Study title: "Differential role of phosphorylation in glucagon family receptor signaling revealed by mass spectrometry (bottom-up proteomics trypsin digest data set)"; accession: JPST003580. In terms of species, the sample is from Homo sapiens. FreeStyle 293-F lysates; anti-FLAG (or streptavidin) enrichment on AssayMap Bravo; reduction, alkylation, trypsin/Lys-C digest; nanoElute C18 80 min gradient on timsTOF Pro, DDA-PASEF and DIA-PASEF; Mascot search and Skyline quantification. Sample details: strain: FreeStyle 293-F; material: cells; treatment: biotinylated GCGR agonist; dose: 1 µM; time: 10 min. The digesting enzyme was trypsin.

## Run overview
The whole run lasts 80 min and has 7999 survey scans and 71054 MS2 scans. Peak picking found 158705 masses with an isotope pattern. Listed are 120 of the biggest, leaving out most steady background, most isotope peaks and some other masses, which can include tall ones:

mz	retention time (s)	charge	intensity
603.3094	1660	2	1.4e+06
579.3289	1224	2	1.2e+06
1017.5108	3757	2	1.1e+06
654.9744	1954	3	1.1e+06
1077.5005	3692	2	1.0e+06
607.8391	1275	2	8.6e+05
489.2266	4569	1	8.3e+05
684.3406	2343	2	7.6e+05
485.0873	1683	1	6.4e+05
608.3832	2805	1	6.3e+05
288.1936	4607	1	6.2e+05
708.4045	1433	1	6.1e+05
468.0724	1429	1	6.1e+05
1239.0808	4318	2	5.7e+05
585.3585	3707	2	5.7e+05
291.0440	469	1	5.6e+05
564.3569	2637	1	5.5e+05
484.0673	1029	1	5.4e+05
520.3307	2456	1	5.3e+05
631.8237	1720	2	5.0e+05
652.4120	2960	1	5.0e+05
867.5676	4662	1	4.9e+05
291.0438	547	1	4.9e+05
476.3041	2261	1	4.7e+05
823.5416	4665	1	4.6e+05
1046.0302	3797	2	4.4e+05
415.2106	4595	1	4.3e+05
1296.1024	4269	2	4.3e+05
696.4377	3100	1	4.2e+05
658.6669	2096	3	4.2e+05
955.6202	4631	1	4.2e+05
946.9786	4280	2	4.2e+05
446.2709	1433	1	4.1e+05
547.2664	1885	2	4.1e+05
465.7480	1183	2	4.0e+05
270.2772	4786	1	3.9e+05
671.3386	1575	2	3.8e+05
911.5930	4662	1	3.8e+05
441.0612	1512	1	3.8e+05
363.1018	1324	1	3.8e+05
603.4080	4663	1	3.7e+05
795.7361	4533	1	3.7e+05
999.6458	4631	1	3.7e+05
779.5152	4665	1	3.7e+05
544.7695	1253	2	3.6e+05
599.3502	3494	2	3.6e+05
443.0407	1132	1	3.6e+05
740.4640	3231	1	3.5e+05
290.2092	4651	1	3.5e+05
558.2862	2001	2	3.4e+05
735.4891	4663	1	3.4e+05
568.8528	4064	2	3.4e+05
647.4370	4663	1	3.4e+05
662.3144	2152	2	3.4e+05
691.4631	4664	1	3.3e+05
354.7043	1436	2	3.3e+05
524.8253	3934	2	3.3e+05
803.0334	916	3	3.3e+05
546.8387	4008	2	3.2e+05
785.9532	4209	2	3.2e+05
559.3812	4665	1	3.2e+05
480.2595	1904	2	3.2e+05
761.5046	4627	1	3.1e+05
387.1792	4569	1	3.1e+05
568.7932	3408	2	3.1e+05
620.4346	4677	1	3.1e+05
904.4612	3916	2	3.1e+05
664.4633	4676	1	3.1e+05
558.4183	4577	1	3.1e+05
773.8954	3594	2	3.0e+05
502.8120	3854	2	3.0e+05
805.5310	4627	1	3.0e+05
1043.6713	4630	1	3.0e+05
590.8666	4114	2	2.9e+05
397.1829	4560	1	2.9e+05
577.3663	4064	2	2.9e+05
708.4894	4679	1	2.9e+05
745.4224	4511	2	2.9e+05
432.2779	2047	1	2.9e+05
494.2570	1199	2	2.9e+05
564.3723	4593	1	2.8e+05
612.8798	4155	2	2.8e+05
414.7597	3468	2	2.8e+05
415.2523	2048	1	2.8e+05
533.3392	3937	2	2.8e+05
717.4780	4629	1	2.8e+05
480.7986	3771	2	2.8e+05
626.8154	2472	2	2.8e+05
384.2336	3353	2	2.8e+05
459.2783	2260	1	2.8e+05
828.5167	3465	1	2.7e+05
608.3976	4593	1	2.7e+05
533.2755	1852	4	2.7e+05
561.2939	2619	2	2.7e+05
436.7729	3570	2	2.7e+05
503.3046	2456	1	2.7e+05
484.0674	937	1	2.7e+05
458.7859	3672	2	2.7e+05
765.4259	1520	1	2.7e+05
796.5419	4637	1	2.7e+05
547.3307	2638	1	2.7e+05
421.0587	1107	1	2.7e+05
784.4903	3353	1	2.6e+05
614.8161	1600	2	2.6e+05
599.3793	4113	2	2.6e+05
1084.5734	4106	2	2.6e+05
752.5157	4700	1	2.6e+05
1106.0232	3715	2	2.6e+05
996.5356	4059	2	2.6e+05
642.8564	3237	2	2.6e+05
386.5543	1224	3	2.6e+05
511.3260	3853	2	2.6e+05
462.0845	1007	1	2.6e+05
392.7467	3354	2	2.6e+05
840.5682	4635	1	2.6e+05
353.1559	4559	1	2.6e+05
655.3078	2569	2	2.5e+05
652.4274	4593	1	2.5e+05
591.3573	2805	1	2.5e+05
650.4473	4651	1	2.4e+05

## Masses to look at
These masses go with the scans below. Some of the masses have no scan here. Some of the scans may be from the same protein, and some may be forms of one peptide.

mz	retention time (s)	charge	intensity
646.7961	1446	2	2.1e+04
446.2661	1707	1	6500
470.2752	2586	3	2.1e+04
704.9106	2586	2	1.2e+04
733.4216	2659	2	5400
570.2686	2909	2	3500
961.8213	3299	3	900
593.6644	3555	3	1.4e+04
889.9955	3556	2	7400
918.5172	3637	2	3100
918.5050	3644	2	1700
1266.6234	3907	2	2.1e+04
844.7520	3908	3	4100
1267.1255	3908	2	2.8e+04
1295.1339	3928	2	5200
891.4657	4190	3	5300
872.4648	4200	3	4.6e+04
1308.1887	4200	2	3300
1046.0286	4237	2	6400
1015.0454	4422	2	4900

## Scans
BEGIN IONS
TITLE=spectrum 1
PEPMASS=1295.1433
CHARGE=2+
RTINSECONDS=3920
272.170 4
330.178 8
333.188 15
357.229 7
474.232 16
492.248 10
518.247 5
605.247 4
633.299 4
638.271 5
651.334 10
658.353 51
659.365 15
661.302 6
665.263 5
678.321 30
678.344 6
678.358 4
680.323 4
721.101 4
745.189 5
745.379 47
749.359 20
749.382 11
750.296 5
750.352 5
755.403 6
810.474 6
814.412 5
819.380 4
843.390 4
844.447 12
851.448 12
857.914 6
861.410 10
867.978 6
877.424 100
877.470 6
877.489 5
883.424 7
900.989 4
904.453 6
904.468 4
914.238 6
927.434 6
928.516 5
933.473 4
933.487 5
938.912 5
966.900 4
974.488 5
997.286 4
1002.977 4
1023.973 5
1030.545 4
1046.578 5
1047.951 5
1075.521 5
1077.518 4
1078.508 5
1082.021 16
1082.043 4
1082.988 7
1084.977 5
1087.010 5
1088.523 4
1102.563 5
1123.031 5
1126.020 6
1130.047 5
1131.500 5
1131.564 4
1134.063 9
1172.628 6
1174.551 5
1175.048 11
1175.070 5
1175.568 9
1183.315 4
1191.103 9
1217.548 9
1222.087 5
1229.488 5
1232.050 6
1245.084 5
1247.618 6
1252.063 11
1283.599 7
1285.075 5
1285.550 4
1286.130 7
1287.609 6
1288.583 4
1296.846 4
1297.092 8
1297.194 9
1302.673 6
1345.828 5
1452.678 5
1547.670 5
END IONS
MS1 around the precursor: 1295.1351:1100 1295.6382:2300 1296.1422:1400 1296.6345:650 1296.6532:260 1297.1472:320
Marked peaks: 333.19 y(2), 474.23 b(4)-H2O, 492.25 b(4), 651.33 y(11)++, 658.35 y(5), 678.32 b(5), 678.34 y(12)-NH3++, 745.38 y(6), 749.36 b(6), 844.45 y(7), 877.42 b(7), 1174.55 y(20)++, 1175.05 y(20)++ isotope, 1217.55 b(10), 1286.13 precursor-H2O++, 1288.58 b(11)
Top candidate: (cam)-LASYWAQPQDALSQEVSPEVWK (75%)
Source protein: Acylglycerol kinase, mitochondrial (AGK, Q53H12), if the peptide is right

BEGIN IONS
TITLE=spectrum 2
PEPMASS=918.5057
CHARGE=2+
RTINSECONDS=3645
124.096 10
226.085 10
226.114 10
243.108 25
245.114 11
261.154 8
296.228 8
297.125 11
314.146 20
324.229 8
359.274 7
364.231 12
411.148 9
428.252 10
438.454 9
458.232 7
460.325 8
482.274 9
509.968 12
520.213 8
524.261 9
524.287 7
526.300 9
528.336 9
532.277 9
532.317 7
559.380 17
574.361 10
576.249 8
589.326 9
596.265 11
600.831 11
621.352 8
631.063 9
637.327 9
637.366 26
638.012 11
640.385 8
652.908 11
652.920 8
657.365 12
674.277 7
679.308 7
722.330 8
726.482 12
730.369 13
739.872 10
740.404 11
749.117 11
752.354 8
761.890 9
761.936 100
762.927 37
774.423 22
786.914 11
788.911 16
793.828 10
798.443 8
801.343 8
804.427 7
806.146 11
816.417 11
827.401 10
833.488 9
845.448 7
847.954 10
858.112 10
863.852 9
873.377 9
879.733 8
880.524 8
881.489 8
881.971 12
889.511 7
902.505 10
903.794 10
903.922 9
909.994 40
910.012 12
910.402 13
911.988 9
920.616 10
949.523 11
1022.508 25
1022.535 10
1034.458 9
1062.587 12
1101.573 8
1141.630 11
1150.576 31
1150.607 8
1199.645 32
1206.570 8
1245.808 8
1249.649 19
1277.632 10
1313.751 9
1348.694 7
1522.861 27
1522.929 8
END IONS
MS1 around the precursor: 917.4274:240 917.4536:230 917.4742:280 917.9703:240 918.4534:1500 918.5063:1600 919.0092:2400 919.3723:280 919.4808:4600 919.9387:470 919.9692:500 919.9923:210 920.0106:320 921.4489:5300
Marked peaks: 226.09 b(2)-NH3, 243.11 b(2), 314.15 b(3), 324.23 int(PIL), 364.23 int(ILH), 524.29 b(5), 559.38 y(5), 637.37 b(6), 730.37 b(14)-H2O++, 761.94 y(14)++, 774.42 b(7), 786.91 b(15)-H2O++, 845.45 b(16)++, 909.99 precursor-NH3++, 1062.59 y(10), 1199.65 y(11), 1277.63 b(12), 1522.86 y(14)
Top candidate: (cam)-NAAPILHLSGMDVTIVK (40%)
Source protein: Acylglycerol kinase, mitochondrial (AGK, Q53H12), if the peptide is right

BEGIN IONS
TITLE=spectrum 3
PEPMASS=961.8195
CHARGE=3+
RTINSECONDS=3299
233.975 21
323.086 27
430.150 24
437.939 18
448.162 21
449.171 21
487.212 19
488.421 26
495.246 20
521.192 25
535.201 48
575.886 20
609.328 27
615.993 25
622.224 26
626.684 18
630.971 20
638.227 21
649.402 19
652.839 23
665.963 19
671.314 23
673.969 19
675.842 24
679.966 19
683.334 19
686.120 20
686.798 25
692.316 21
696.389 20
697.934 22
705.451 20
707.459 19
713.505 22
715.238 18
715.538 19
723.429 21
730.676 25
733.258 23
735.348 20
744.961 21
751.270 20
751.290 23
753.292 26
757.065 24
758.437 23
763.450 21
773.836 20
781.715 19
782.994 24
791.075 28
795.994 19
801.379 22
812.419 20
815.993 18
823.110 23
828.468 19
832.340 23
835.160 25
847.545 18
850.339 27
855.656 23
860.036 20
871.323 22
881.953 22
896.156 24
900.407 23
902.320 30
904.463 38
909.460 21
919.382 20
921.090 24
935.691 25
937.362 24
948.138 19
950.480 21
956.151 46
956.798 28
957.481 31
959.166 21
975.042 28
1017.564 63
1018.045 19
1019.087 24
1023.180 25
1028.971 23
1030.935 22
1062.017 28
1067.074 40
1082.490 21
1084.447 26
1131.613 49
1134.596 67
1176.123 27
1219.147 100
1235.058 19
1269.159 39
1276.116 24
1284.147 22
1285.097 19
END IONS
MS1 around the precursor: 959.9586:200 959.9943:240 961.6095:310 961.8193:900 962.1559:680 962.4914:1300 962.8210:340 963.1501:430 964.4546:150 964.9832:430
Marked peaks: 430.15 b(5)-H2O, 448.16 b(5), 535.20 b(6), 622.22 b(7), 696.39 y(12)++, 733.26 b(8)-H2O, 751.27 b(8), 832.34 b(9)-H2O, 850.34 b(9), 919.38 b(10)-H2O, 937.36 b(10), 956.15 precursor-NH3+++, 1017.56 y(18)++, 1067.07 y(19)++, 1131.61 y(20)++, 1269.16 y(23)++, 1284.15 b(24)++
Top candidate: SSGDTSSEVSTVELLHLQQQQALQAAR (90%)
Source protein: Forkhead box protein P2 (FOXP2, O15409)

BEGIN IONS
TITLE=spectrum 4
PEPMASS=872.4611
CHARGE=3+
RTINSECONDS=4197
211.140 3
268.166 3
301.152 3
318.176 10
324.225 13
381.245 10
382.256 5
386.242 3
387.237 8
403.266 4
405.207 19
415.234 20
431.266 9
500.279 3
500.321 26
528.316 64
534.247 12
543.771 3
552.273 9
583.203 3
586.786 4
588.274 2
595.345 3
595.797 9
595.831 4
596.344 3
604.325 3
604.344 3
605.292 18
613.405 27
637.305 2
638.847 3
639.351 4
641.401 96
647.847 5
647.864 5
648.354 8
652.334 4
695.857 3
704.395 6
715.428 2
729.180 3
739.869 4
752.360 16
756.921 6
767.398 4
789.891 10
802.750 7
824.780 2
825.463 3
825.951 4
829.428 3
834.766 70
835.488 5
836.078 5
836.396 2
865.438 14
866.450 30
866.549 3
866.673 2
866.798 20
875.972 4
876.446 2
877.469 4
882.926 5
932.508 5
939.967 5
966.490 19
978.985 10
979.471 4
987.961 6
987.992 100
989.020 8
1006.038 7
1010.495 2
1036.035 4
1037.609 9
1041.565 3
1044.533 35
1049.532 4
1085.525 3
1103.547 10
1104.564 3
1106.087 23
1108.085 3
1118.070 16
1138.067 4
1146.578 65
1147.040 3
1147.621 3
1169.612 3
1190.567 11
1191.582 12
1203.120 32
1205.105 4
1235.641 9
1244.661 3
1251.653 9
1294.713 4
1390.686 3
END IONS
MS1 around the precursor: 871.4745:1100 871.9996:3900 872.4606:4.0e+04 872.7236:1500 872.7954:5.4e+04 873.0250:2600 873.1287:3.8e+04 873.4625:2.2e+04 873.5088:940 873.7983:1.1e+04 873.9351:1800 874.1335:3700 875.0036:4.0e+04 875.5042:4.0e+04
Marked peaks: 268.17 int(PIG), 301.15 y(3)-NH3, 318.18 y(3), 324.23 b(3), 381.25 b(4), 405.21 y(4), 415.23 int(PIGF), 431.27 int(IGFI), 500.32 a(5), 528.32 b(5), 534.25 y(5), 543.77 y(10)-NH3++, 552.27 y(10)++, 586.79 y(11)-H2O++, 595.80 y(11)++, 605.29 y(6), 613.41 a(6), 641.40 b(6), 652.33 y(12)++, 695.86 y(13)++, 752.36 y(7), 789.89 y(15)++, 825.46 b(16)++, 834.77 y(24)+++, 865.44 y(8), 866.45 precursor-H2O+++, 866.80 precursor-NH3+++, 875.97 b(17)++, 882.93 y(17)++, 932.51 b(18)++, 966.49 y(9), 978.99 y(19)-H2O++, 979.47 y(19)-NH3++, 987.99 y(19)++, 1006.04 b(19)++, 1036.04 y(20)-NH3++, 1037.61 b(10), 1041.57 b(20)++, 1044.53 y(20)++, 1085.53 y(10)-H2O, 1103.55 y(10), 1106.09 b(21)++, 1118.07 y(21)++, 1138.07 y(22)-NH3++, 1146.58 y(22)++, 1190.57 y(11), 1203.12 y(23)++, 1251.65 y(24)++, 1294.71 b(13)-H2O, 1390.69 y(13)
Top candidate: IPIGFIPLGETSSLSHTLFAESGNK (99%)
Source protein: Acylglycerol kinase, mitochondrial (AGK, Q53H12)

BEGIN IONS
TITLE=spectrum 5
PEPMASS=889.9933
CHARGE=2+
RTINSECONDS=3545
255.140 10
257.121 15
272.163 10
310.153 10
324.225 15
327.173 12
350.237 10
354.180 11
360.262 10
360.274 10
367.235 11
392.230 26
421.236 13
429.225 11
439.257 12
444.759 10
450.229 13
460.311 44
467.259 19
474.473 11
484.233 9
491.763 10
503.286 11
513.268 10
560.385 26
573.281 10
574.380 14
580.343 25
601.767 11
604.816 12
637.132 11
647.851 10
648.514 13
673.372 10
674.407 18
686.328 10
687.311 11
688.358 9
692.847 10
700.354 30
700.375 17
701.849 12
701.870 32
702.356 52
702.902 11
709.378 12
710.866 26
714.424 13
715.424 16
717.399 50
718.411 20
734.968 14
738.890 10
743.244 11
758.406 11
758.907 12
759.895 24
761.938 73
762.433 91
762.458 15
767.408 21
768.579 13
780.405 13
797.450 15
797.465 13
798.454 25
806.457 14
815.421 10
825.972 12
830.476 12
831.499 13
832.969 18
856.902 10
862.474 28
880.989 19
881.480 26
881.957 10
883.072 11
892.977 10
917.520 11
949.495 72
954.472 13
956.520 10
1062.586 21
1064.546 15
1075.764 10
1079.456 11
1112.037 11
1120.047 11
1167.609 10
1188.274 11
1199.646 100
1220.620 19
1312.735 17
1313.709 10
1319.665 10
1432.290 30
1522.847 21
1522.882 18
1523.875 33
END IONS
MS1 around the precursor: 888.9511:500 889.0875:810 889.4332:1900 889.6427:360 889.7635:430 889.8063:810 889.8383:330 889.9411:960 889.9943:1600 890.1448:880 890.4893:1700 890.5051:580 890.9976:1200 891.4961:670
Marked peaks: 257.12 b(3), 324.23 int(PIL), 354.18 b(4), 450.23 b(5)-NH3, 460.31 y(4), 467.26 b(5), 580.34 b(6), 647.85 y(12)-H2O++, 674.41 y(6), 700.38 b(7)-NH3, 701.87 b(14)-H2O++, 702.36 b(14)-NH3++, 710.87 b(14)++, 717.40 b(7), 758.41 b(15)-H2O++, 758.91 b(15)-NH3++, 761.94 y(14)++, 762.43 y(14)++ isotope, 767.41 b(15)++, 797.45 y(15)++, 830.48 b(8), 832.97 y(16)++, 862.47 y(8), 880.99 precursor-H2O++, 881.48 precursor-NH3++, 917.52 b(9), 949.50 y(9), 956.52 b(10)-H2O, 1062.59 y(10), 1199.65 y(11), 1220.62 b(12), 1312.74 y(12), 1319.67 b(13), 1522.88 y(14), 1523.88 y(14) isotope
Top candidate: NAAPILHLSGMDVTIVK (99%)
Source protein: Acylglycerol kinase, mitochondrial (AGK, Q53H12)

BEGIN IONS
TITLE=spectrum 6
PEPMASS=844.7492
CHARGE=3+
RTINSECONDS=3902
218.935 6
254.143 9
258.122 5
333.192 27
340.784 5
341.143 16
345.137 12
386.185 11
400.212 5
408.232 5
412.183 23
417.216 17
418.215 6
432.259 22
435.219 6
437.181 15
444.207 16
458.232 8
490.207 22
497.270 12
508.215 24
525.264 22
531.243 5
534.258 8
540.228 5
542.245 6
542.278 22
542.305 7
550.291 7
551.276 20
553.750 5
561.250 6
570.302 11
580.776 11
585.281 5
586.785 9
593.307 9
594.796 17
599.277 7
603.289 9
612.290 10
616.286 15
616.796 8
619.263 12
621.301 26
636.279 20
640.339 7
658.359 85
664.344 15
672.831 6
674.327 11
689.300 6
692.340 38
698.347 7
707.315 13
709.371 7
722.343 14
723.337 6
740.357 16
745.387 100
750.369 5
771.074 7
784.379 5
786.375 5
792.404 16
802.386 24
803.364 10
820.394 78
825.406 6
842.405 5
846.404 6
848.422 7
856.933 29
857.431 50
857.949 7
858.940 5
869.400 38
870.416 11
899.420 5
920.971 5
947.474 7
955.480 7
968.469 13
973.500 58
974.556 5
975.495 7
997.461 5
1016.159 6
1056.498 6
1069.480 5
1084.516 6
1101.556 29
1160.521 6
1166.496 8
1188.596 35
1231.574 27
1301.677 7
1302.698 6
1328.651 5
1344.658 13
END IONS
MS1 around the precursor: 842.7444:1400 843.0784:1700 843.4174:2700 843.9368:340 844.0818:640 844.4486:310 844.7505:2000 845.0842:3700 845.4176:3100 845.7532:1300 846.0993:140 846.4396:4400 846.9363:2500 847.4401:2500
Marked peaks: 258.12 int(WA), 333.19 y(2), 341.14 int(PQD), 386.19 int(WAQ), 412.18 int(PQDA), 417.22 b(4)-H2O, 432.26 y(3), 435.22 b(4), 437.18 int(SYW), 444.21 int(SQEV), 525.26 int(PQDAL), 542.28 y(9)-H2O++, 551.28 y(9)++, 593.31 a(5), 594.80 y(10)++, 603.29 b(5)-H2O, 621.30 b(5), 640.34 y(5)-H2O, 658.36 y(5), 664.34 a(6), 674.33 b(6)-H2O, 692.34 b(6), 745.39 y(6), 792.40 a(7), 802.39 b(7)-H2O, 803.36 b(7)-NH3, 820.39 b(7), 848.42 y(15)-NH3++, 856.93 y(15)++, 857.43 y(15)++ isotope, 920.97 y(16)++, 947.47 y(17)-H2O++, 955.48 y(8)-H2O, 973.50 y(8), 1084.52 y(9)-NH3, 1101.56 y(9), 1160.52 b(10), 1188.60 y(10), 1231.57 b(11), 1301.68 y(11), 1344.66 b(12)
Top candidate: LASYWAQPQDALSQEVSPEVWK (99%)
Source protein: Acylglycerol kinase, mitochondrial (AGK, Q53H12)

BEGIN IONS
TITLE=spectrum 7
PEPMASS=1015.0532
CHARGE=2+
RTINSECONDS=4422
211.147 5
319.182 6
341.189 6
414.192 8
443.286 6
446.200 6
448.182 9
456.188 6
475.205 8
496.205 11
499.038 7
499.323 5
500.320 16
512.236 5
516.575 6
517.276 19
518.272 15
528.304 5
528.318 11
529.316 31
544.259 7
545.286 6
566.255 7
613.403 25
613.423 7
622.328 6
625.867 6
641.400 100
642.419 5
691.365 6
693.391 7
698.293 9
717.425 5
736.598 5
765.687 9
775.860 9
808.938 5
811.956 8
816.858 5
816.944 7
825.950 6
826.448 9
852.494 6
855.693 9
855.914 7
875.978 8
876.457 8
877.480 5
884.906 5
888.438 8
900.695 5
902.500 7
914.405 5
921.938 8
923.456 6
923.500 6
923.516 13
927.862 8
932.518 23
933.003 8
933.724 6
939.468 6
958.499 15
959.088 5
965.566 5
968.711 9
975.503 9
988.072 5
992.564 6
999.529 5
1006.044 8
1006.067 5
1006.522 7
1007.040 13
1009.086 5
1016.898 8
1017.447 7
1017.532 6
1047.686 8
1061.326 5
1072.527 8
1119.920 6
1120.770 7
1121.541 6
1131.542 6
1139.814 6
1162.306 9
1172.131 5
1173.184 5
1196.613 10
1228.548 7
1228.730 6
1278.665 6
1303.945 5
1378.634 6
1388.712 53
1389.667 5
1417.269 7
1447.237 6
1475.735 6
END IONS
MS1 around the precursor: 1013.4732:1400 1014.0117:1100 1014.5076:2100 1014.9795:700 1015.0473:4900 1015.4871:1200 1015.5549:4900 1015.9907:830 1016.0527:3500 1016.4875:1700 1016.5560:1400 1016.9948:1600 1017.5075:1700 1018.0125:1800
Relative to scan 4, the neutral mass is about 586.27 Da lighter. Shared peaks include that scan's b(5), b(6), b(17)++ and b(18)++. Moved by the same mass, divided by the ion's charge: that scan's y(10) to 517.28 (y(4) here), y(24)++ to 958.50 (y(18)++ here).
Marked peaks: 211.15 b(2), 500.32 a(5), 517.28 y(4), 528.32 b(5), 641.40 b(6), 875.98 b(17)++, 923.52 b(18)-H2O++, 932.52 b(18)++, 958.50 y(18)++, 1006.04 precursor-H2O++, 1006.52 precursor-NH3++, 1121.54 y(10), 1388.71 y(13)
Top candidate: IPIGFIPLGETSSLSHTLF (85%)
Source protein: Acylglycerol kinase, mitochondrial (AGK, Q53H12)

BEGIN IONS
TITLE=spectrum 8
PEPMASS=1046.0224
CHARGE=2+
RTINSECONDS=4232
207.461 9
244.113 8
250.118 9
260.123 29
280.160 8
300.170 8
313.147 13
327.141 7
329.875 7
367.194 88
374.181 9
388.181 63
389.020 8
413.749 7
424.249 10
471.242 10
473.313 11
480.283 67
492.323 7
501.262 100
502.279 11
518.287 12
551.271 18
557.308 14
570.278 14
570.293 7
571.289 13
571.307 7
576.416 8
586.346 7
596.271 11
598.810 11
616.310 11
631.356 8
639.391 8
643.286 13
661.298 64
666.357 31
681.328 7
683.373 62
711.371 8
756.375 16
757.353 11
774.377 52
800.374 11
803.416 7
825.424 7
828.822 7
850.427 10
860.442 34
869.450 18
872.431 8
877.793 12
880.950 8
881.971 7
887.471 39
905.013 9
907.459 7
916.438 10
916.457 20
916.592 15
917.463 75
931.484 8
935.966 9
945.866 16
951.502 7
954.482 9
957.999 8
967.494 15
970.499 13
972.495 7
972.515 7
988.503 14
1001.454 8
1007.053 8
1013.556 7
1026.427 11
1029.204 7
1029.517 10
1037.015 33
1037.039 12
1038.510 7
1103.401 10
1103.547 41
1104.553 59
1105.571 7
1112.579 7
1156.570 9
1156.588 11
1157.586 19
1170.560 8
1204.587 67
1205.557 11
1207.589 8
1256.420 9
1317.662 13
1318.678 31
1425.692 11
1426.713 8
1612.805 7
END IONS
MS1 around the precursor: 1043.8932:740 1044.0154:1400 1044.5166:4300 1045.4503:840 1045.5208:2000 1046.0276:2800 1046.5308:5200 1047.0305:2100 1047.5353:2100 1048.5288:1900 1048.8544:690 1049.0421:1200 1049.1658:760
Marked peaks: 260.12 b(2), 300.17 int(WL), 313.15 b(3)-H2O, 367.19 y(3), 388.18 b(4), 480.28 y(4), 501.26 b(5), 643.29 b(6)-H2O, 661.30 b(6), 666.36 y(5), 756.38 b(7)-H2O, 774.38 b(7), 803.42 y(6), 860.44 y(7), 869.45 b(8)-H2O, 872.43 y(15)-NH3++, 880.95 y(15)++, 887.47 b(8), 907.46 y(16)-H2O++, 916.46 y(16)++, 917.46 y(8), 958.00 y(17)-H2O++, 970.50 b(9)-H2O, 988.50 b(9), 1037.02 precursor-H2O++, 1103.55 y(9), 1156.59 b(10)-H2O, 1204.59 y(10), 1317.66 y(11), 1425.69 b(13)
Top candidate: (cam)-TTAGLC(cam)LLTWGGHWLYGK (60%)
Source protein: Acylglycerol kinase, mitochondrial (AGK, Q53H12), if the peptide is right

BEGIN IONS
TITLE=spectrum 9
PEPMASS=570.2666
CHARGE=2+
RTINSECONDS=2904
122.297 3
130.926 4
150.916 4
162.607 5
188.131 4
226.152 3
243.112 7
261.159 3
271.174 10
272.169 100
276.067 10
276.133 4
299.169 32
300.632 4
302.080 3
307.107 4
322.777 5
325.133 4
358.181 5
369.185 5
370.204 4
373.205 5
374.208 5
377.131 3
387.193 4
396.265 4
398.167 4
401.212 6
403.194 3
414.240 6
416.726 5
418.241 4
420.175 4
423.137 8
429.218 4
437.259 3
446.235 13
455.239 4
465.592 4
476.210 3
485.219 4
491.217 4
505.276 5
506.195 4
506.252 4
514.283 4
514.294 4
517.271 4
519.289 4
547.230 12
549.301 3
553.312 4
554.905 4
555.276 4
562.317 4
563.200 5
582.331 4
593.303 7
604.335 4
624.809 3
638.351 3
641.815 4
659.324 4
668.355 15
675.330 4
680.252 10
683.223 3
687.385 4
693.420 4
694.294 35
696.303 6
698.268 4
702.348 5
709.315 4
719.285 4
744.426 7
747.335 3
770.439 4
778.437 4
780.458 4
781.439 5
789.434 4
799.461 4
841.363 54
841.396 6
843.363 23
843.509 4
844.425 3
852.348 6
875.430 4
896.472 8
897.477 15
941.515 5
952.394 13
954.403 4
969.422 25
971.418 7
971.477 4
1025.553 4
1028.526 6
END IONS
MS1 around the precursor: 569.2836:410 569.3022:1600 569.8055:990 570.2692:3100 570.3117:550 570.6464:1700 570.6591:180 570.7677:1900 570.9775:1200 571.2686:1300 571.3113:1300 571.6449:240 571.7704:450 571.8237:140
Marked peaks: 271.17 a(2), 272.17 y(2), 276.13 int(QF), 299.17 b(2), 369.19 y(3)-H2O, 387.19 y(3), 418.24 a(3), 429.22 b(3)-NH3, 446.24 b(3), 476.21 y(7)-H2O++, 485.22 y(7)++, 547.23 y(4), 593.30 b(4), 694.29 y(5), 841.36 y(6), 952.39 y(7)-NH3, 969.42 y(7)
Top candidate: (cam)-LQFFC(cam)DPR (90%)
Source protein: Acylglycerol kinase, mitochondrial (AGK, Q53H12)

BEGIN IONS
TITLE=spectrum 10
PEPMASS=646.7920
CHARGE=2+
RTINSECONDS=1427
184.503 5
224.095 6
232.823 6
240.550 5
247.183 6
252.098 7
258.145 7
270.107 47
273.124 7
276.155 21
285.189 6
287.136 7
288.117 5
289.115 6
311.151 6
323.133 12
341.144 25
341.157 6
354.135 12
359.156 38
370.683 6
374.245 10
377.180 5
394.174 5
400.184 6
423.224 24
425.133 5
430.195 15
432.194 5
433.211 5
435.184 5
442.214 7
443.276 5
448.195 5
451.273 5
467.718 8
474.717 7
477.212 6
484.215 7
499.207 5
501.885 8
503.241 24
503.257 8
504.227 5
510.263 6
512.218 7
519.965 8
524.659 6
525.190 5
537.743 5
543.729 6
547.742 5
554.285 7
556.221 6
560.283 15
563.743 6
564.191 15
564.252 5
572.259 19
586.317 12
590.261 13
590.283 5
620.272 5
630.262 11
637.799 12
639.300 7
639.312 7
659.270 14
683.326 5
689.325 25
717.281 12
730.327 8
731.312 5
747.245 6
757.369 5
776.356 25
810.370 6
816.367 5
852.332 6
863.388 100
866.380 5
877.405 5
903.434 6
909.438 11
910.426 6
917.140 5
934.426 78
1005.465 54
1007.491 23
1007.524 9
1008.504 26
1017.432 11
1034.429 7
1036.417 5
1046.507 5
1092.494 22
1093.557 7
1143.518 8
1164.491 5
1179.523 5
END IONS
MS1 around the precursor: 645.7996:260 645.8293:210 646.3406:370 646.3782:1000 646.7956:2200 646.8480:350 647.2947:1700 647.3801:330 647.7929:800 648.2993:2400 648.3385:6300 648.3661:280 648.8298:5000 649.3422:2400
Marked peaks: 258.15 y(2)-H2O, 270.11 b(3)-H2O, 276.16 y(2), 288.12 b(3), 341.14 b(4)-H2O, 359.16 b(4), 423.22 y(3), 430.20 b(5), 432.19 y(7)++, 467.72 y(8)++, 503.24 y(9)++, 537.74 y(10)-H2O++, 560.28 y(4), 590.26 y(11)++, 689.33 y(5), 776.36 y(6), 863.39 y(7), 934.43 y(8), 1005.47 y(9), 1017.43 b(10), 1092.49 y(10), 1179.52 y(11)
Top candidate: (ac)-ASSAASSEHFEK (99%)
Source protein: Vesicle transport through interaction with t-SNAREs homolog 1B (VTI1B, Q9UEU0)

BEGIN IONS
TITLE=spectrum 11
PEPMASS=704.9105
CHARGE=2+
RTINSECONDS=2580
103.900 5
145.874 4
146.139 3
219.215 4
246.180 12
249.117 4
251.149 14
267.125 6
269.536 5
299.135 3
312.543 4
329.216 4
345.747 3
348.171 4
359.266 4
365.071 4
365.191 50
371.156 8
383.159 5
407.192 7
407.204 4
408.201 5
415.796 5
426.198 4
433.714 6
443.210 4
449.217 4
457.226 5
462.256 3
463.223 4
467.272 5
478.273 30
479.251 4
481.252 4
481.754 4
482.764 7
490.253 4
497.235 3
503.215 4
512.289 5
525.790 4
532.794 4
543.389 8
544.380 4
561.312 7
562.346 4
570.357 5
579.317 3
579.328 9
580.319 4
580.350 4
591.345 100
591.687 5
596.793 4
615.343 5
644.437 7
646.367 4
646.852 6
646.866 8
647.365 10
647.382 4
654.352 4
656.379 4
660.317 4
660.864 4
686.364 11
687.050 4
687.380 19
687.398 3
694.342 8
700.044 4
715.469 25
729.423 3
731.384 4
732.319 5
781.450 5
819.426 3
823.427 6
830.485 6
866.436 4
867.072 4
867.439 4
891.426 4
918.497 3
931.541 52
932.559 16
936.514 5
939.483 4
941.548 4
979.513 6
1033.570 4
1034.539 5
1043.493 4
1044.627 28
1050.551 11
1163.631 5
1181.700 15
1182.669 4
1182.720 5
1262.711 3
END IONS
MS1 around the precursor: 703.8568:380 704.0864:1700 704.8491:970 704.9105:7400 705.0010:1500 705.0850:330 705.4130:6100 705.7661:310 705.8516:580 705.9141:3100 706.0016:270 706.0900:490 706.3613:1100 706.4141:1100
Marked peaks: 246.18 y(2), 251.15 int(HI), 348.17 b(3)-NH3, 359.27 y(3), 365.19 b(3), 433.71 b(8)++, 478.27 b(4), 481.25 b(9)-H2O++, 481.75 b(9)-NH3++, 525.79 b(10)++, 543.39 y(5), 561.31 b(5)-H2O, 579.33 b(5), 591.35 y(11)++, 644.44 y(6), 646.37 y(12)-H2O++, 646.87 y(12)-NH3++, 647.37 y(12)-NH3++ isotope, 694.34 b(6), 715.47 y(7), 830.49 y(8), 866.44 b(8), 867.44 b(8) isotope, 931.54 y(9), 979.51 b(9), 1044.63 y(10), 1050.55 b(10), 1163.63 b(11), 1181.70 y(11), 1262.71 b(12)
Top candidate: VQHITDATLAIVK (99%)
Source protein: Acylglycerol kinase, mitochondrial (AGK, Q53H12)

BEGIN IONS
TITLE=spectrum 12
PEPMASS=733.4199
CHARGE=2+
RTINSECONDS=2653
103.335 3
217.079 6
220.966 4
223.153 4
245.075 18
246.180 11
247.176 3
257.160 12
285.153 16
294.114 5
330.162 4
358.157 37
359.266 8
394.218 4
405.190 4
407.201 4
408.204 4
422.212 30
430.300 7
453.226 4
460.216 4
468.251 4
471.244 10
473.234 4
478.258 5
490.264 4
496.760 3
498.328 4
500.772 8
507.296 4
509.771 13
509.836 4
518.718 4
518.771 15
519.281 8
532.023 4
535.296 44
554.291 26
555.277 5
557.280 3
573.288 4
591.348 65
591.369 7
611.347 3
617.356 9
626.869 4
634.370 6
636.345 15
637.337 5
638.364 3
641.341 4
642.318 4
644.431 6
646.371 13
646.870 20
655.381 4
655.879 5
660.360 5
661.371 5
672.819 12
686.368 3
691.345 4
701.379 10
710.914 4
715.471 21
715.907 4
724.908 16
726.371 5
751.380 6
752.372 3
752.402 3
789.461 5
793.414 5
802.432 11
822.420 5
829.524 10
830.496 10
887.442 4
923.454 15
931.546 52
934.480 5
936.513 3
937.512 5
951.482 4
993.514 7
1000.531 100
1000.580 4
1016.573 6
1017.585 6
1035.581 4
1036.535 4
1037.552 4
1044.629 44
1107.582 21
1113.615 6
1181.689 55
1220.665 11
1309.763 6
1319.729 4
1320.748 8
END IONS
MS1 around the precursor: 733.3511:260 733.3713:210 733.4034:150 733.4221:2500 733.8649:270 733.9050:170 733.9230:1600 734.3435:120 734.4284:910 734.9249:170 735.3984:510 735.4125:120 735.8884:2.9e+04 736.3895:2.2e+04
Compared with scan 11, the neutral mass is about 57.02 Da heavier. The peaks in common include scan 11's y(3), y(6), y(7), y(8), y(9), y(10), y(11) and y(11)++. Moved by the same mass: scan 11's b(3) to 422.21, b(4) to 535.30, b(5) to 636.35, b(8) to 923.45, b(9) to 1036.54.
Marked peaks: 246.18 y(2), 257.16 a(2), 285.15 b(2), 330.16 int(ITD), 359.27 y(3), 394.22 a(3), 405.19 b(3)-NH3, 422.21 b(3), 430.30 y(4), 453.23 b(8)-H2O++, 509.77 b(9)-H2O++, 518.77 b(9)++, 535.30 b(4), 554.29 b(10)++, 591.35 y(11)++, 636.35 b(5), 644.43 y(6), 646.37 y(12)-H2O++, 646.87 y(12)-NH3++, 655.38 y(12)++, 655.88 y(12)++ isotope, 660.36 b(12)++, 715.47 y(7), 724.91 precursor-NH3++, 751.38 b(6), 822.42 b(7), 830.50 y(8), 923.45 b(8), 931.55 y(9), 1036.54 b(9), 1044.63 y(10), 1107.58 b(10), 1181.69 y(11), 1220.67 b(11), 1309.76 y(12), 1319.73 b(12)
Top candidate: (cam)-VQHITDATLAIVK (75%)
Source protein: Acylglycerol kinase, mitochondrial (AGK, Q53H12), if the peptide is right

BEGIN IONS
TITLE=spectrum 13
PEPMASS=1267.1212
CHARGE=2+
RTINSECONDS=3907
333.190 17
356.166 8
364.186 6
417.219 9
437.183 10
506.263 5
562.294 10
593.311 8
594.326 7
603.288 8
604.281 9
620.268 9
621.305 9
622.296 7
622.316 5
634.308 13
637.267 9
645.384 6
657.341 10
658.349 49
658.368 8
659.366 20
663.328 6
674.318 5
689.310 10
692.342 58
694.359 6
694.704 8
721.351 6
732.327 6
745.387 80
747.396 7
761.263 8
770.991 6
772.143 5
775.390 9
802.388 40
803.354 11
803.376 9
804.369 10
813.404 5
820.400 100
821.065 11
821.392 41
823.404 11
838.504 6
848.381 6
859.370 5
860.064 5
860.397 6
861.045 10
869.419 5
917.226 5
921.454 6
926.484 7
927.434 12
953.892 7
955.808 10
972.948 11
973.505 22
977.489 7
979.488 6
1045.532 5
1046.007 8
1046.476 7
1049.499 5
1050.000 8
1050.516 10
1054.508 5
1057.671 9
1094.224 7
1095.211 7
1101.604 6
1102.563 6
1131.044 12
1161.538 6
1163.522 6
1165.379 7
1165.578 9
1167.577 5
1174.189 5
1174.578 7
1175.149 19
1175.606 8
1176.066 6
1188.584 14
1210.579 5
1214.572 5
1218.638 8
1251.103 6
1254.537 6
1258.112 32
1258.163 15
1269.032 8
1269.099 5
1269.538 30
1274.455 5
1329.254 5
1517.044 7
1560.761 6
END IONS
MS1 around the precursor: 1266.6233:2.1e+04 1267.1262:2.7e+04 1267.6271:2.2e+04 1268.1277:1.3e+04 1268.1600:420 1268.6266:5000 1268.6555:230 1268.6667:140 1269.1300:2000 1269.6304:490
Marked peaks: 333.19 y(2), 417.22 b(4)-H2O, 437.18 int(SYW), 593.31 a(5), 603.29 b(5)-H2O, 621.31 b(5), 658.35 y(5), 674.32 b(6)-H2O, 692.34 b(6), 745.39 y(6), 802.39 b(7)-H2O, 803.38 b(7)-NH3, 820.40 b(7), 973.51 y(8), 1049.50 y(18)++, 1050.00 y(18)++ isotope, 1131.04 y(19)++, 1165.58 y(20)-H2O++, 1174.58 y(20)++, 1188.58 y(10), 1258.11 precursor-NH3++
Top candidate: LASYWAQPQDALSQEVSPEVWK via the M+1 peak (70%); or LASYWAQPQ(deam)DALSQEVSPEVWK (20%)
The extra dalton could be deamidation or an isotope peak.
Source protein: Acylglycerol kinase, mitochondrial (AGK, Q53H12)

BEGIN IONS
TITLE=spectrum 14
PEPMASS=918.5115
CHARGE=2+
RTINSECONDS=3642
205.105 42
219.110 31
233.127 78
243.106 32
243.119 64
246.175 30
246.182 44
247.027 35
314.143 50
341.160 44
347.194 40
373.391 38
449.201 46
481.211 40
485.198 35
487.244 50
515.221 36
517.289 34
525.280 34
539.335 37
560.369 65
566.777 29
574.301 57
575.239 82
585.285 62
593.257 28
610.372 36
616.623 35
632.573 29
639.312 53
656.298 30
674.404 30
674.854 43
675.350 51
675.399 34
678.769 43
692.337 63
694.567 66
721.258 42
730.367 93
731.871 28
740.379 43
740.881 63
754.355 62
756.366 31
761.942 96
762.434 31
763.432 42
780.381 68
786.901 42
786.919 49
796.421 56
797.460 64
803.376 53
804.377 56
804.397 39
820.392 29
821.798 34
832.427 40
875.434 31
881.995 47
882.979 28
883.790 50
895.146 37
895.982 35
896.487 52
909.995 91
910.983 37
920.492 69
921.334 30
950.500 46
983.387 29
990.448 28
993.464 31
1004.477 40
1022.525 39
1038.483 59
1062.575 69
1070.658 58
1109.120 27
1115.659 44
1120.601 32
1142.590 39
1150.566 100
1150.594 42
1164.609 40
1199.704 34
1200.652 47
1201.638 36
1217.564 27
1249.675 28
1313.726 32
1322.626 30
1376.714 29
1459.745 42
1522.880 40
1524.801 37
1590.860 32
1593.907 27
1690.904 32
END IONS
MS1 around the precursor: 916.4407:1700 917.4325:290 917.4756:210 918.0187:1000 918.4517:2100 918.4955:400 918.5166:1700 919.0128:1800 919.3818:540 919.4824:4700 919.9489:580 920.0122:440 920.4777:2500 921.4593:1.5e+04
Marked peaks: -
Top candidate: no confident match

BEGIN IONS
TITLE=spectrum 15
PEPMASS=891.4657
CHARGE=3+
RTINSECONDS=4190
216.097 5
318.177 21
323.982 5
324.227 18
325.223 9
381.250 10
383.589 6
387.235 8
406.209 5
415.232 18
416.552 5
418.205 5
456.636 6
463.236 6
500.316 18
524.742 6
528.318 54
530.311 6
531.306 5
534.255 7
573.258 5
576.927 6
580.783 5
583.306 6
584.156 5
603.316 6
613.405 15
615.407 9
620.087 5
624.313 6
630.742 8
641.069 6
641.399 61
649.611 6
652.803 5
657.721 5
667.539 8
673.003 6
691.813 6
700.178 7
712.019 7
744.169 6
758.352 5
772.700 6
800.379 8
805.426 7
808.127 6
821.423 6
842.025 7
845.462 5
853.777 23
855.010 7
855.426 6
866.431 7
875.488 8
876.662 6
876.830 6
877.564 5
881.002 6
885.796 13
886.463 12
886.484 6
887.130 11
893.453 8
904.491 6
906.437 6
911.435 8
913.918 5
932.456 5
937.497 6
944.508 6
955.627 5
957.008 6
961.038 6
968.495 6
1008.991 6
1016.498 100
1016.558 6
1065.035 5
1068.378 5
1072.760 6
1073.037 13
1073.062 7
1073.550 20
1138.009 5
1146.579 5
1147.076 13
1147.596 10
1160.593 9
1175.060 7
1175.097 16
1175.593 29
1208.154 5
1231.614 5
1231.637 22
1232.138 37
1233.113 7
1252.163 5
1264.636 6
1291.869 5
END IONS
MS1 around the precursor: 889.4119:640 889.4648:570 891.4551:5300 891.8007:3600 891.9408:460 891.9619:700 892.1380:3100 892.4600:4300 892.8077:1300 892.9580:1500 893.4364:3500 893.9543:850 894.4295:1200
Relative to scan 4, this peptide measures about 57.01 Da heavier. Shared peaks include scan 4's b(3), b(4), b(5), b(6), y(3) and y(5). Shifted by that mass, divided by the ion's charge: scan 4's b(17)++ to 904.49, y(10)++ to 580.78, y(11)++ to 624.31, y(17)++ to 911.44, y(19)++ to 1016.50.
Marked peaks: 318.18 y(3), 324.23 b(3), 381.25 b(4), 415.23 int(PIGF), 528.32 b(5), 534.26 y(5), 580.78 y(10)++, 613.41 a(6), 624.31 y(11)++, 641.40 b(6), 821.42 y(23)+++, 853.78 y(24)+++, 885.80 precursor-NH3+++, 904.49 b(17)++, 911.44 y(17)++, 961.04 b(18)++, 1016.50 y(19)++, 1073.04 y(20)++, 1146.58 y(21)++, 1147.08 y(21)++ isotope, 1175.10 y(22)++, 1175.59 y(22)++ isotope, 1231.64 y(23)++, 1232.14 y(23)++ isotope
Top candidate: IPIGFIPLGETSSLSH(cam)TLFAESGNK (65%)
Source protein: Acylglycerol kinase, mitochondrial (AGK, Q53H12), if the peptide is right

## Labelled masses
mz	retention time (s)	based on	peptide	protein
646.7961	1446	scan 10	(ac)-ASSAASSEHFEK	VTI1B
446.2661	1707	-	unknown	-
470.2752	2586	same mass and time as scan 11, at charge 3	VQHITDATLAIVK	AGK
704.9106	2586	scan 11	VQHITDATLAIVK	AGK
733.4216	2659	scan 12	(cam)-VQHITDATLAIVK (uncertain)	AGK, if the peptide is right
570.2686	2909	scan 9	(cam)-LQFFC(cam)DPR	AGK
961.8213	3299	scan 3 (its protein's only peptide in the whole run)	SSGDTSSEVSTVELLHLQQQQALQAAR	FOXP2 (rests on one peptide)
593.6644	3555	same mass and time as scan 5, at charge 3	NAAPILHLSGMDVTIVK	AGK
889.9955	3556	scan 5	NAAPILHLSGMDVTIVK	AGK
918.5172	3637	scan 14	unknown	-
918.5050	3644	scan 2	(cam)-NAAPILHLSGMDVTIVK (only a guess)	AGK, if the peptide is right
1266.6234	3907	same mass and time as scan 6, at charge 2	LASYWAQPQDALSQEVSPEVWK	AGK
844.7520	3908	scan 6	LASYWAQPQDALSQEVSPEVWK	AGK
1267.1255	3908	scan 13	LASYWAQPQDALSQEVSPEVWK via the M+1 peak (uncertain)	AGK
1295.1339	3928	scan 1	(cam)-LASYWAQPQDALSQEVSPEVWK (uncertain)	AGK, if the peptide is right
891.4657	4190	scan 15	IPIGFIPLGETSSLSH(cam)TLFAESGNK (uncertain)	AGK, if the peptide is right
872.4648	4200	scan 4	IPIGFIPLGETSSLSHTLFAESGNK	AGK
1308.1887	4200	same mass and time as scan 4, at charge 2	IPIGFIPLGETSSLSHTLFAESGNK	AGK
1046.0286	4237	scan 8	(cam)-TTAGLC(cam)LLTWGGHWLYGK (uncertain)	AGK, if the peptide is right
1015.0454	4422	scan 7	IPIGFIPLGETSSLSHTLF	AGK

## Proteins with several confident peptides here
- Scans 4, 5, 6, 7, 9, 11 and 13: 6 peptides of Acylglycerol kinase, mitochondrial (AGK, Q53H12). These scans cover residues 83-99, 147-184, 283-304 and 404-411 of its 422 residues. Scans 1, 2, 8, 12 and 15 may belong here too.